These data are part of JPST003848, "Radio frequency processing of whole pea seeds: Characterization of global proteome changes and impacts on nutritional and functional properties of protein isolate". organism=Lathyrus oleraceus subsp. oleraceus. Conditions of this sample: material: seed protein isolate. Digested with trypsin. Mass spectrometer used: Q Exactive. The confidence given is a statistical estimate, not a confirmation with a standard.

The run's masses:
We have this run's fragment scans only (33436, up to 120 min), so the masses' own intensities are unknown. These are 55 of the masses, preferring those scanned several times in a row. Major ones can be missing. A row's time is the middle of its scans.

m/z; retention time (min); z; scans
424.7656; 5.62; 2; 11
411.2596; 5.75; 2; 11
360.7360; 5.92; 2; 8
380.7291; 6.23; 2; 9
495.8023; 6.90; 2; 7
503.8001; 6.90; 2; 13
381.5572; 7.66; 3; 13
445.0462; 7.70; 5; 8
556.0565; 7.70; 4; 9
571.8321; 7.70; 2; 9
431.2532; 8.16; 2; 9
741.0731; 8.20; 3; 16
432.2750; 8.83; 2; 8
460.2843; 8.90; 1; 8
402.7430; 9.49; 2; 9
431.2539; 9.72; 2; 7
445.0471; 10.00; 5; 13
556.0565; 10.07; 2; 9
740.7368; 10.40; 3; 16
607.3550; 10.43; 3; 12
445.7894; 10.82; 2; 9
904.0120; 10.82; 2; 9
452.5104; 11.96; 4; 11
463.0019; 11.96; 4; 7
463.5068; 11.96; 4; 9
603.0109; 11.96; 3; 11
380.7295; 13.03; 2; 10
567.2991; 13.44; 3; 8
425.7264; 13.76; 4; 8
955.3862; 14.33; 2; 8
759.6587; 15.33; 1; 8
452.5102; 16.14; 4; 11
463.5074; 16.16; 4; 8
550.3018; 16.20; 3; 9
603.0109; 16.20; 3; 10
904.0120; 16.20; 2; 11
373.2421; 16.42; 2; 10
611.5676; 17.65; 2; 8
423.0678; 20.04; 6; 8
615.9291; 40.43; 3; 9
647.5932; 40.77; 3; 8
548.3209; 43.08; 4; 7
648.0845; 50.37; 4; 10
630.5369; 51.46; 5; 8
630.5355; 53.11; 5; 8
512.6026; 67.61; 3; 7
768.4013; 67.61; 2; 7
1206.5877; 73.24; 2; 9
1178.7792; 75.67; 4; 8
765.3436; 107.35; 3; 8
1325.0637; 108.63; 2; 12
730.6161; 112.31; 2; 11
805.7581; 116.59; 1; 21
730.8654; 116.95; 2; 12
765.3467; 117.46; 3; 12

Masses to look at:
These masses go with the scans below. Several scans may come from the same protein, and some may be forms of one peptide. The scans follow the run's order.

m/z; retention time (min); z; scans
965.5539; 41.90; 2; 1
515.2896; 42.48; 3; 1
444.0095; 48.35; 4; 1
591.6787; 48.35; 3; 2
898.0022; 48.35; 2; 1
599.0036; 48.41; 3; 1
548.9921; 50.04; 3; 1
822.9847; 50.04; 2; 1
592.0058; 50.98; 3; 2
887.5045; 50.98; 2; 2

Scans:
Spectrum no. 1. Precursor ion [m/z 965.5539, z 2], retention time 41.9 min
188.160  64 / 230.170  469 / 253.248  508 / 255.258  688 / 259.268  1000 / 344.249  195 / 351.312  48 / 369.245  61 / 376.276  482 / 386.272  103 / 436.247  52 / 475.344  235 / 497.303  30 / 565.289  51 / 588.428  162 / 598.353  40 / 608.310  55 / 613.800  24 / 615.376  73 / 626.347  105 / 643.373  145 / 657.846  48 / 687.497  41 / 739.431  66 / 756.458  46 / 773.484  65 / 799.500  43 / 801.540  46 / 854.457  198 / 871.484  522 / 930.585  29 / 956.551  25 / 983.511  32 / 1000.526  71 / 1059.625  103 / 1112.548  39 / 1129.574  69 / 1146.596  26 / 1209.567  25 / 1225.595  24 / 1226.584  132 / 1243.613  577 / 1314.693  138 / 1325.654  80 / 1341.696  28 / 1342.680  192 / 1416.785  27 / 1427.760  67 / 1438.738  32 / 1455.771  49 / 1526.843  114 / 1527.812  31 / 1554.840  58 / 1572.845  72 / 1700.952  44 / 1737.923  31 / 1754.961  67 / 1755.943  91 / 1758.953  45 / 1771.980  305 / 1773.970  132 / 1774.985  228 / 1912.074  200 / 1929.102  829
Matched peaks: y1+ = 376.276, y2+ = 475.344, y3+ = 588.428, y4+ = 687.497, y5+ = 801.540, y6+ = 930.585, y7+ = 1059.625, y10+ = 1416.785, b1+ = 386.272, b3+ = 643.373, b4+ = 756.458, b5+ = 871.484, b6+ = 1000.526, b7+ = 1129.574, b7++ = 565.289, b8+ = 1243.613, b9+ = 1342.680, b10+ = 1455.771, b11+ = 1554.840, y11-NH3+ = 1527.812, b2-NH3+ = 497.303, b3-NH3+ = 626.347, b4-NH3+ = 739.431, b5-NH3+ = 854.457, b7-NH3+ = 1112.548, b8-H2O+ = 1225.595, b8-NH3+ = 1226.584, b8-NH3++ = 613.800, b9-NH3+ = 1325.654, b10-NH3+ = 1438.738, a3+ = 615.376, a9+ = 1314.693, a11+ = 1526.843, prec-H2O++ = 956.551, intact tag = 230.170
Likeliest peptide: [TMT6plex]-RQEIN[Deamidated]EENVIVK[TMT6plex]
Probability correct: 0.99
From: Vicilin 47k (vc-2, D3VNE2)

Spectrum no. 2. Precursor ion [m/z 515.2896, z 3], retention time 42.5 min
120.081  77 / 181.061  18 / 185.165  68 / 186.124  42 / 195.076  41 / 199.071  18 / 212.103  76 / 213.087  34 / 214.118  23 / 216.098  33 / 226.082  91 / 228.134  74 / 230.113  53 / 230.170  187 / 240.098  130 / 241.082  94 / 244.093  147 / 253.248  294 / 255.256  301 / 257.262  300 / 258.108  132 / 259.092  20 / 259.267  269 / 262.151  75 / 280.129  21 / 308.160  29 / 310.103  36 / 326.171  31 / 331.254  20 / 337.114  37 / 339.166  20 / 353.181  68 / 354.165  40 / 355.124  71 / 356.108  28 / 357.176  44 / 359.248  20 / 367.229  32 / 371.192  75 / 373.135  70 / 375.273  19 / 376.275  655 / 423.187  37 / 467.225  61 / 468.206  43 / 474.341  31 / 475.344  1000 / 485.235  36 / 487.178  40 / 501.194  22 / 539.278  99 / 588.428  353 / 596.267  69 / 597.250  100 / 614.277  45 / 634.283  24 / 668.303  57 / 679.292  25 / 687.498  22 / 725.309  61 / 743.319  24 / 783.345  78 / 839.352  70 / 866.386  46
Relative to scan 1, the neutral mass is about 386.25 Da lighter. The peaks in common include that scan's y1+, y2+, y3+ and y4+. Moved by the same mass: that scan's b5+ to 485.235 (b4+ here), b6+ to 614.277 (b5+ here), b7+ to 743.319 (b6+ here).
Matched peaks: y1+ = 376.275, y2+ = 475.344, y3+ = 588.428, y4+ = 687.498, b2+ = 258.108, b3+ = 371.192, b4+ = 485.235, b5+ = 614.277, b6+ = 743.319, y1-NH3+ = 359.248, b2-H2O+ = 240.098, b2-NH3+ = 241.082, b3-H2O+ = 353.181, b3-NH3+ = 354.165, b4-H2O+ = 467.225, b4-NH3+ = 468.206, b5-H2O+ = 596.267, b5-NH3+ = 597.250, b6-H2O+ = 725.309, b7-H2O+ = 839.352, a2+ = 230.113, internal-NV-CO = 186.124, internal-NV = 214.118, internal-NE-CO = 216.098, internal-NE-H2O = 226.082, internal-IN = 228.134, internal-NE = 244.093, internal-EE = 259.092, internal-EIN-H2O = 339.166, internal-NEE-H2O = 355.124, internal-EIN = 357.176, internal-NEE = 373.135, internal-NEEN = 487.178, intact tag = 230.170
Likeliest peptide: QEINEENVIVK[TMT6plex]
Probability correct: 0.99
From: Vicilin 47k (vc-2, D3VNE2)

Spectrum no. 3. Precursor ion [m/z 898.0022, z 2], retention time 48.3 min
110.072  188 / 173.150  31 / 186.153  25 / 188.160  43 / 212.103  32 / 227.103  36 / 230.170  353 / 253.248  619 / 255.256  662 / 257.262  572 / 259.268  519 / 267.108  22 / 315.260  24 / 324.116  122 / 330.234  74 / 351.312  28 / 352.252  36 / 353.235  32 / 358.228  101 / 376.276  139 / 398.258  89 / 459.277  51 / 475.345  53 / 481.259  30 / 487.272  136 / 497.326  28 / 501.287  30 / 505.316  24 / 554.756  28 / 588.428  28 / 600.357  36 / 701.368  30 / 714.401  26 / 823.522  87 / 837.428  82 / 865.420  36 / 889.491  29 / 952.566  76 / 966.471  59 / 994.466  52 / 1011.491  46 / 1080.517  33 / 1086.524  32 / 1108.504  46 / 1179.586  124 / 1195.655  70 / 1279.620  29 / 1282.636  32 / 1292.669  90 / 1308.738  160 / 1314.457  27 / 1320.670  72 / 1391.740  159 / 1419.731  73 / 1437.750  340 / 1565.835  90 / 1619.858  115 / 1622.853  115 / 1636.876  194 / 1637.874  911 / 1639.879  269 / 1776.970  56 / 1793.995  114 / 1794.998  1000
Compared with scan 2, the neutral mass is about 251.14 Da heavier. Recurring here: scan 2's y1+, y2+ and y3+. Shifted by that mass: scan 2's b6+ to 994.466.
Matched peaks: y1+ = 376.276, y2+ = 475.345, y3+ = 588.428, y6+ = 952.566, y8+ = 1195.655, y9+ = 1308.738, b1+ = 358.228, b2+ = 487.272, b3+ = 600.357, b4+ = 714.401, b6+ = 994.466, b7+ = 1108.504, b9+ = 1320.670, b10+ = 1419.731, a1+ = 330.234, a2+ = 459.277, a6+ = 966.471, a7+ = 1080.517, a9+ = 1292.669, a10+ = 1391.740, prec-NH3++ = 889.491, prec+ = 1794.998, intact tag = 230.170
Likeliest peptide: [TMT6plex]-QEINEENVIVK[TMT6plex] with a sodium ion in place of a proton (+21.982 Da) (unlocalised)
Probability correct: 0.90
From: Vicilin 47k (vc-2, D3VNE2)

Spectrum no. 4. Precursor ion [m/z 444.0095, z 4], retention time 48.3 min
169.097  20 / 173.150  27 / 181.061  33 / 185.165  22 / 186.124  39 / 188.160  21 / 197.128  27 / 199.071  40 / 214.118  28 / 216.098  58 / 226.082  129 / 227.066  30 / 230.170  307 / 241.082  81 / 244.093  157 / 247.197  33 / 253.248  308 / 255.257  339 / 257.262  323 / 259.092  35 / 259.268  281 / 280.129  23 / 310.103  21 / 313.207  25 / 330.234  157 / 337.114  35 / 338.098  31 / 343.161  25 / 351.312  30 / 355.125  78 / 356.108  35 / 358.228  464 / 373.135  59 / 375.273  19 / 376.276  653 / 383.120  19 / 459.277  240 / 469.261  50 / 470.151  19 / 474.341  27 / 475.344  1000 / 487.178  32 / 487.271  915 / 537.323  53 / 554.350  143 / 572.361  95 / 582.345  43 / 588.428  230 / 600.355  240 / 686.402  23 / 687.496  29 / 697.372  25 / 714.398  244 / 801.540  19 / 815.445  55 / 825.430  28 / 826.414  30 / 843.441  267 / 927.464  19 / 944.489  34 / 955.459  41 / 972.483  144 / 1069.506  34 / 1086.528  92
Relative to scan 2, this peptide measures about 229.16 Da heavier. The peaks in common include scan 2's y1+, y2+, y3+ and y4+. Shifted by that mass: scan 2's b2+ to 487.271, b3+ to 600.355, b4+ to 714.398, b5+ to 843.441, b6+ to 972.483.
Matched peaks: y1+ = 376.276, y2+ = 475.344, y3+ = 588.428, y4+ = 687.496, y5+ = 801.540, b1+ = 358.228, b2+ = 487.271, b3+ = 600.355, b4+ = 714.398, b5+ = 843.441, b6+ = 972.483, b7+ = 1086.528, b2-H2O+ = 469.261, b3-H2O+ = 582.345, b4-NH3+ = 697.372, b5-H2O+ = 825.430, b5-NH3+ = 826.414, b6-NH3+ = 955.459, b7-NH3+ = 1069.506, a1+ = 330.234, a2+ = 459.277, a3+ = 572.361, a4+ = 686.402, a5+ = 815.445, a6+ = 944.489, internal-NV-CO = 186.124, internal-NV = 214.118, internal-NE-CO = 216.098, internal-NE-H2O = 226.082, internal-EE-H2O = 241.082, internal-NE = 244.093, internal-EE = 259.092, internal-ENV = 343.161, internal-NEE-H2O = 355.125, internal-NEE = 373.135, internal-NEEN = 487.178, intact tag = 230.170
Likeliest peptide: [TMT6plex]-QEINEENVIVK[TMT6plex]
Probability correct: 0.99
From: Vicilin 47k (vc-2, D3VNE2)

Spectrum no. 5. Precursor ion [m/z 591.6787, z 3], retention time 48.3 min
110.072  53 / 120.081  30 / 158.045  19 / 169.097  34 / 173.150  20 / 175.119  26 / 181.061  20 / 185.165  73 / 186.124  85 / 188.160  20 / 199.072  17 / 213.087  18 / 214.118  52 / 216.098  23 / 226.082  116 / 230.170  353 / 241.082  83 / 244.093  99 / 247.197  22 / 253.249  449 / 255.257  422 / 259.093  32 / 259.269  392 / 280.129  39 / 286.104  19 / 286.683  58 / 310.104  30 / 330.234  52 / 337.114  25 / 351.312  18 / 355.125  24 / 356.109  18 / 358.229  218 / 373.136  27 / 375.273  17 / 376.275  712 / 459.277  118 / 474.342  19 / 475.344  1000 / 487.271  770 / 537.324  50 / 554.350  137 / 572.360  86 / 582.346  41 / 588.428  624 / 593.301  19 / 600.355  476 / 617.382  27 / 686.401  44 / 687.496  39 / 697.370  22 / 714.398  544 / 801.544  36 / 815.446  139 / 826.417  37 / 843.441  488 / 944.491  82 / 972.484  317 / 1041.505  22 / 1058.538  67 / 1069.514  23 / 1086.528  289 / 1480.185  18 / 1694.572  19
Same neutral mass as scan 4, in a different charge state and at about the same time. Recurring here: that scan's b5+, b6+, b7+, y1+, y2+, y3+, y4+ and y5+.
Matched peaks: y1+ = 376.275, y2+ = 475.344, y3+ = 588.428, y4+ = 687.496, y5+ = 801.544, b1+ = 358.229, b2+ = 487.271, b3+ = 600.355, b4+ = 714.398, b5+ = 843.441, b6+ = 972.484, b7+ = 1086.528, b3-H2O+ = 582.346, b4-NH3+ = 697.370, b5-NH3+ = 826.417, a1+ = 330.234, a2+ = 459.277, a3+ = 572.360, a4+ = 686.401, a5+ = 815.446, a6+ = 944.491, a7+ = 1058.538, internal-NV-CO = 186.124, internal-NV = 214.118, internal-NE-CO = 216.098, internal-NE-H2O = 226.082, internal-EE-H2O = 241.082, internal-NE = 244.093, internal-EE = 259.093, internal-NEE-H2O = 355.125, internal-NEE = 373.136, intact tag = 230.170
Likeliest peptide: [TMT6plex]-QEINEENVIVK[TMT6plex]
Probability correct: 0.99
From: Vicilin 47k (vc-2, D3VNE2)

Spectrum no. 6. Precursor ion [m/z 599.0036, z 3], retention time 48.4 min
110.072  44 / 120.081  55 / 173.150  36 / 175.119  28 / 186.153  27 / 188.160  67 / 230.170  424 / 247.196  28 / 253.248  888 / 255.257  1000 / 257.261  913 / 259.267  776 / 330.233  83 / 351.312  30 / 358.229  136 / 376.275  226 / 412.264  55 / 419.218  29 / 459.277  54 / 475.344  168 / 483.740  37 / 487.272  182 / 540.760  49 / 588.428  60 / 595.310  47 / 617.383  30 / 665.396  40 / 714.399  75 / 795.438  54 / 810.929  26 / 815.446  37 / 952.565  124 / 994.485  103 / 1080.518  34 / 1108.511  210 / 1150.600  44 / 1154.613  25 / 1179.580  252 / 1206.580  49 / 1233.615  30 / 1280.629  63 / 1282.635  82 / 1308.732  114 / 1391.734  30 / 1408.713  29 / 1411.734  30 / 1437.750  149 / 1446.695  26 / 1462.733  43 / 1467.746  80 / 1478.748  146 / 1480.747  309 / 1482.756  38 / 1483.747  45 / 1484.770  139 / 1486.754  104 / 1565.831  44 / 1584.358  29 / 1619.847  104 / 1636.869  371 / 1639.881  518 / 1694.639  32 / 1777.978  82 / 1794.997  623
Same neutral mass as scan 3, at another charge and at about the same time. Shared peaks include scan 3's b2+, b4+, b7+, y1+, y2+, y3+, y6+ and y9+.
Matched peaks: y1+ = 376.275, y2+ = 475.344, y3+ = 588.428, y6+ = 952.565, y9+ = 1308.732, b1+ = 358.229, b2+ = 487.272, b4+ = 714.399, b7+ = 1108.511, a1+ = 330.233, a2+ = 459.277, a7+ = 1080.518, prec+ = 1794.997, intact tag = 230.170
Likeliest peptide: [TMT6plex]-QEINEENVIVK[TMT6plex] with a sodium ion in place of a proton (+21.982 Da); the site is not settled
Probability correct: 0.90
From: Vicilin 47k (vc-2, D3VNE2)

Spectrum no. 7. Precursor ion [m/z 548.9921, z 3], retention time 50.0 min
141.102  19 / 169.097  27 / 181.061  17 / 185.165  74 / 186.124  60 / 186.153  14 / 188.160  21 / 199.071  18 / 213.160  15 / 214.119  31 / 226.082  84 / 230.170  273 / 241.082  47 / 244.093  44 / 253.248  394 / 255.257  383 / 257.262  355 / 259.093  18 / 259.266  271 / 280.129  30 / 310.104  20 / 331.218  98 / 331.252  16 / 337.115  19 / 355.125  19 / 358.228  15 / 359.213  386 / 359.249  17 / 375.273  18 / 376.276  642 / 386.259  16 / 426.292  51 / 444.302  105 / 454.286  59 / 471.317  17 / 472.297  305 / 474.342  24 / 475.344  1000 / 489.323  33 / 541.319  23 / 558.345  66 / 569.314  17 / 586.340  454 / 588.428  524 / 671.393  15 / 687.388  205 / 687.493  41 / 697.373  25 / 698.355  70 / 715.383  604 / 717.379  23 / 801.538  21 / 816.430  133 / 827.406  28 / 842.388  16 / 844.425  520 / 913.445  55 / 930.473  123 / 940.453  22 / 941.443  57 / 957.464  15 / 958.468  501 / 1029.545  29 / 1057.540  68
Relative to scan 2, the neutral mass is about 101.11 Da heavier. Shared peaks include that scan's y1+, y2+, y3+ and y4+. Moved by the same mass: that scan's b2+ to 359.213 (b1+ here), b3+ to 472.297 (b2+ here), b4+ to 586.340 (b3+ here), b5+ to 715.383 (b4+ here), b6+ to 844.425 (b5+ here).
Matched peaks: y1+ = 376.276, y2+ = 475.344, y3+ = 588.428, y4+ = 687.493, y5+ = 801.538, b1+ = 359.213, b2+ = 472.297, b3+ = 586.340, b4+ = 715.383, b5+ = 844.425, b6+ = 958.468, b7+ = 1057.540, y1-NH3+ = 359.249, b2-H2O+ = 454.286, b3-NH3+ = 569.314, b4-H2O+ = 697.373, b4-NH3+ = 698.355, b5-NH3+ = 827.406, b6-H2O+ = 940.453, b6-NH3+ = 941.443, a1+ = 331.218, a2+ = 444.302, a3+ = 558.345, a4+ = 687.388, a5+ = 816.430, a6+ = 930.473, a7+ = 1029.545, internal-VI-CO = 185.165, internal-NV-CO = 186.124, internal-VI = 213.160, internal-NV = 214.119, internal-NE-H2O = 226.082, internal-EE-H2O = 241.082, internal-NE = 244.093, internal-EE = 259.093, intact tag = 230.170
Likeliest peptide: [TMT6plex]-EINEENVIVK[TMT6plex]
Probability correct: 0.99
From: Vicilin 47k (vc-2, D3VNE2)

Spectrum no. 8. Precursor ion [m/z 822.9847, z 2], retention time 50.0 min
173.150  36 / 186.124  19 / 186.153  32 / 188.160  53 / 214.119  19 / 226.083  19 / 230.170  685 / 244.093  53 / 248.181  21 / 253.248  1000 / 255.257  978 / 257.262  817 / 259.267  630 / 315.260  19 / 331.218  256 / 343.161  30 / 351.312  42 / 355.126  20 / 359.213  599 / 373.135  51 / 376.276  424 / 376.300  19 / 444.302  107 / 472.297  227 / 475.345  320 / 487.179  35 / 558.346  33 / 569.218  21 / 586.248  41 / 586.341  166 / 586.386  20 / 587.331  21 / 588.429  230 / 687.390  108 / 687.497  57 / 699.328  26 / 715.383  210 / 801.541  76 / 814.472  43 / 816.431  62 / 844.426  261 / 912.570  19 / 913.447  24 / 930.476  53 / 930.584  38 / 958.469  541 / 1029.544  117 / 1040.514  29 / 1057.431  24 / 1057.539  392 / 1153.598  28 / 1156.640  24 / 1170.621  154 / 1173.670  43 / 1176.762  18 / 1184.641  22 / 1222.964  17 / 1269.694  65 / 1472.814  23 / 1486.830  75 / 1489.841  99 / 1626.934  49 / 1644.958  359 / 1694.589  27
Same neutral mass as scan 7, in a different charge state and at about the same time. Shared peaks include that scan's b5+, b6+, b7+, y1+, y2+, y3+, y4+ and y5+.
Matched peaks: y1+ = 376.276, y2+ = 475.345, y3+ = 588.429, y4+ = 687.497, y5+ = 801.541, y6+ = 930.584, y8+ = 1173.670, b1+ = 359.213, b2+ = 472.297, b3+ = 586.341, b4+ = 715.383, b5+ = 844.426, b6+ = 958.469, b7+ = 1057.539, b8+ = 1170.621, b9+ = 1269.694, y6-H2O+ = 912.570, y8-NH3+ = 1156.640, b7-NH3+ = 1040.514, b8-NH3+ = 1153.598, a1+ = 331.218, a2+ = 444.302, a3+ = 558.346, a4+ = 687.390, a5+ = 816.431, a6+ = 930.476, a7+ = 1029.544, prec-NH3++ = 814.472, prec+ = 1644.958, internal-NV-CO = 186.124, internal-NV = 214.119, internal-NE-H2O = 226.083, internal-NE = 244.093, internal-ENV = 343.161, internal-NEE-H2O = 355.126, internal-NEE = 373.135, internal-NEEN = 487.179, intact tag = 230.170
Likeliest peptide: [TMT6plex]-EINEENVIVK[TMT6plex]
Probability correct: 0.99
From: Vicilin 47k (vc-2, D3VNE2)

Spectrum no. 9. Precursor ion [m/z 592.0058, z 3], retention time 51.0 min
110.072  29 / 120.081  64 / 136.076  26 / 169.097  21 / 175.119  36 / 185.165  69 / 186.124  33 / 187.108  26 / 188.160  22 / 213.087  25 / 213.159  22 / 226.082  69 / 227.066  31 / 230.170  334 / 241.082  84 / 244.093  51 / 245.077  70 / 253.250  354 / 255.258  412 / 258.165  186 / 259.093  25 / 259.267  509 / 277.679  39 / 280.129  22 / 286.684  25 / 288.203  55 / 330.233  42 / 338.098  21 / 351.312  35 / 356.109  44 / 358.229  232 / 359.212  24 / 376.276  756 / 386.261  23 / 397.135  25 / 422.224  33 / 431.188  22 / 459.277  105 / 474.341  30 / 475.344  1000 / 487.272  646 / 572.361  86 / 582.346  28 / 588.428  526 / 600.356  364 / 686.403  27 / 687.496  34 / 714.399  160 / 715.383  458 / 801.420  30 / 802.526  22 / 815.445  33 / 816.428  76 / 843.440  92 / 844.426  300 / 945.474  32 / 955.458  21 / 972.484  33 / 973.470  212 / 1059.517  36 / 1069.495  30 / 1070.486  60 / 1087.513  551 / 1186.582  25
Relative to scan 5, this peptide measures about 0.98 Da heavier. The peaks in common include scan 5's b3+, b4+, b5+, b6+, y1+, y2+, y3+ and y4+. Moved by the same mass: scan 5's b7+ to 1087.513, y5+ to 802.526.
Matched peaks: y1+ = 376.276, y2+ = 475.344, y3+ = 588.428, y4+ = 687.496, y5+ = 802.526, b1+ = 358.229, b2+ = 487.272, b3+ = 600.356, b4+ = 714.399, b5+ = 843.440, b6+ = 972.484, b7+ = 1087.513, b8+ = 1186.582, b3-H2O+ = 582.346, b6-NH3+ = 955.458, b7-H2O+ = 1069.495, b7-NH3+ = 1070.486, a1+ = 330.233, a2+ = 459.277, a3+ = 572.361, a4+ = 686.403, a5+ = 815.445, a7+ = 1059.517, internal-VI-CO = 185.165, internal-VI = 213.159, internal-NE-H2O = 226.082, internal-EN[Deamidated]-H2O = 227.066, internal-EE-H2O = 241.082, internal-NE = 244.093, internal-EN[Deamidated] = 245.077, internal-EE = 259.093, intact tag = 230.170
Likeliest peptide: [TMT6plex]-QEINEEN[Deamidated]VIVK[TMT6plex]
Probability correct: 0.85
Other candidates: [TMT6plex]-QEIN[Deamidated]EENVIVK[TMT6plex] (0.10)
The doubt is over which residue is modified.
From: Vicilin 47k (vc-2, D3VNE2)

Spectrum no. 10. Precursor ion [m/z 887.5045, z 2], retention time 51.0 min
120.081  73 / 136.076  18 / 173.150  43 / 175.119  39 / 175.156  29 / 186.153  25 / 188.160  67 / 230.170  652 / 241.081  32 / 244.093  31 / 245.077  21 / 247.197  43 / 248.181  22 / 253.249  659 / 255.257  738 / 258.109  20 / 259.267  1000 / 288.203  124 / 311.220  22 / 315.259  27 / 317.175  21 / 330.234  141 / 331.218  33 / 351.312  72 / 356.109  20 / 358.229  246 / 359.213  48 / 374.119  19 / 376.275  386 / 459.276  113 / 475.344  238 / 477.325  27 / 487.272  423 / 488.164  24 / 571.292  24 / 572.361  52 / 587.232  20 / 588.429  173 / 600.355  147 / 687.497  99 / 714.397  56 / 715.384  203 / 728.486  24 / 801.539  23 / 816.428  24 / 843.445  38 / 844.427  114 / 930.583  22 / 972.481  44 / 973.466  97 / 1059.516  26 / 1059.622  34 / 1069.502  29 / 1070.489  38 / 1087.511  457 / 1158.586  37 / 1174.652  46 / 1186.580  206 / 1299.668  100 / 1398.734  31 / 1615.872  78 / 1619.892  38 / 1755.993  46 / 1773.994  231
The same neutral mass as scan 9, at another charge and at about the same time. A modification may sit on another residue here, which would move the fragments between the two sites. Recurring here: scan 9's b2+, b3+, b7+, b8+, y1+, y2+, y3+ and y4+.
Matched peaks: y1+ = 376.275, y2+ = 475.344, y3+ = 588.429, y4+ = 687.497, y5+ = 801.539, y6+ = 930.583, y7+ = 1059.622, y8+ = 1174.652, b1+ = 358.229, b2+ = 487.272, b3+ = 600.355, b4+ = 715.384, b5+ = 844.427, b6+ = 973.466, b7+ = 1087.511, b8+ = 1186.580, b9+ = 1299.668, b10+ = 1398.734, b7-H2O+ = 1069.502, b7-NH3+ = 1070.489, a1+ = 330.234, a2+ = 459.276, a3+ = 572.361, a5+ = 816.428, a7+ = 1059.516, a8+ = 1158.586, prec+ = 1773.994, internal-EN = 244.093, internal-N[Deamidated]E = 245.077, internal-N[Deamidated]EE-H2O = 356.109, internal-N[Deamidated]EE = 374.119, internal-N[Deamidated]EEN = 488.164, intact tag = 230.170
Likeliest peptide: [TMT6plex]-QEIN[Deamidated]EENVIVK[TMT6plex]
Probability correct: 0.99
From: Vicilin 47k (vc-2, D3VNE2)

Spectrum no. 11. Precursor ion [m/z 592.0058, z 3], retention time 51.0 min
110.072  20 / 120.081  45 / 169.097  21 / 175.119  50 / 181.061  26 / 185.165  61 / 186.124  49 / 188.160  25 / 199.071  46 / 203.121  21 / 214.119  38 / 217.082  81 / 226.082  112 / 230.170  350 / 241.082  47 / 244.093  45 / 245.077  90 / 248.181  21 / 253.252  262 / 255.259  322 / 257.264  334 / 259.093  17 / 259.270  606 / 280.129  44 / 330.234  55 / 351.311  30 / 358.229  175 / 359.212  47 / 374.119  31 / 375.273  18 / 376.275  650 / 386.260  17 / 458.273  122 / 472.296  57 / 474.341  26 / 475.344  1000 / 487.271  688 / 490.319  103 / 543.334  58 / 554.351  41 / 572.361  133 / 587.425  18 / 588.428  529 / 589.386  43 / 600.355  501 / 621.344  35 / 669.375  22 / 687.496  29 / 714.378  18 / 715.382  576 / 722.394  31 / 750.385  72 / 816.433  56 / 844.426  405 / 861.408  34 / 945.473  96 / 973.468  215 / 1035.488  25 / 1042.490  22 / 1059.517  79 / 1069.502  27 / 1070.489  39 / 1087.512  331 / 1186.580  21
The same precursor as scan 9 and at about the same time. A modification may sit on another residue here, which would move the fragments between the two sites. The peaks in common include that scan's b2+, b3+, b7+, b8+, y1+, y2+, y3+ and y4+.
Matched peaks: y1+ = 376.275, y2+ = 475.344, y3+ = 588.428, y4+ = 687.496, b1+ = 358.229, b2+ = 487.271, b3+ = 600.355, b4+ = 715.382, b5+ = 844.426, b6+ = 973.468, b7+ = 1087.512, b8+ = 1186.580, b7-H2O+ = 1069.502, b7-NH3+ = 1070.489, a1+ = 330.234, a3+ = 572.361, a5+ = 816.433, a6+ = 945.473, a7+ = 1059.517, internal-NV-CO = 186.124, internal-NV = 214.119, internal-N[Deamidated]E-CO = 217.082, internal-EN-H2O = 226.082, internal-EE-H2O = 241.082, internal-EN = 244.093, internal-N[Deamidated]E = 245.077, internal-EE = 259.093, internal-N[Deamidated]EE = 374.119, intact tag = 230.170
Likeliest peptide: [TMT6plex]-QEIN[Deamidated]EENVIVK[TMT6plex]
Probability correct: 0.99
From: Vicilin 47k (vc-2, D3VNE2)

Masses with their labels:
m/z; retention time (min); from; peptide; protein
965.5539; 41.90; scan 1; [TMT6plex]-RQEIN[Deamidated]EENVIVK[TMT6plex]; vc-2
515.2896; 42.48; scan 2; QEINEENVIVK[TMT6plex]; vc-2
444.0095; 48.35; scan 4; [TMT6plex]-QEINEENVIVK[TMT6plex]; vc-2
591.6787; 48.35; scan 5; [TMT6plex]-QEINEENVIVK[TMT6plex]; vc-2
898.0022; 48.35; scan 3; [TMT6plex]-QEINEENVIVK[TMT6plex] plus a sodium ion in place of a proton (+21.982 Da), site not determined; vc-2
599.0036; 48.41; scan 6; [TMT6plex]-QEINEENVIVK[TMT6plex], carrying a sodium ion in place of a proton (+21.982 Da) at an undetermined site; vc-2
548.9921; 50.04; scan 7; [TMT6plex]-EINEENVIVK[TMT6plex]; vc-2
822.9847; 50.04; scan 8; [TMT6plex]-EINEENVIVK[TMT6plex]; vc-2
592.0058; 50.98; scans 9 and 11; [TMT6plex]-QEIN[Deamidated]EENVIVK[TMT6plex]; vc-2
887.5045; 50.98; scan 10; [TMT6plex]-QEIN[Deamidated]EENVIVK[TMT6plex]; vc-2

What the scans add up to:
- Scans 1, 2, 3, 4, 5, 6, 7, 8, 9, 10 and 11: 3 peptides of Vicilin 47k (vc-2, D3VNE2). These scans cover residues 211-222 of its 438 residues.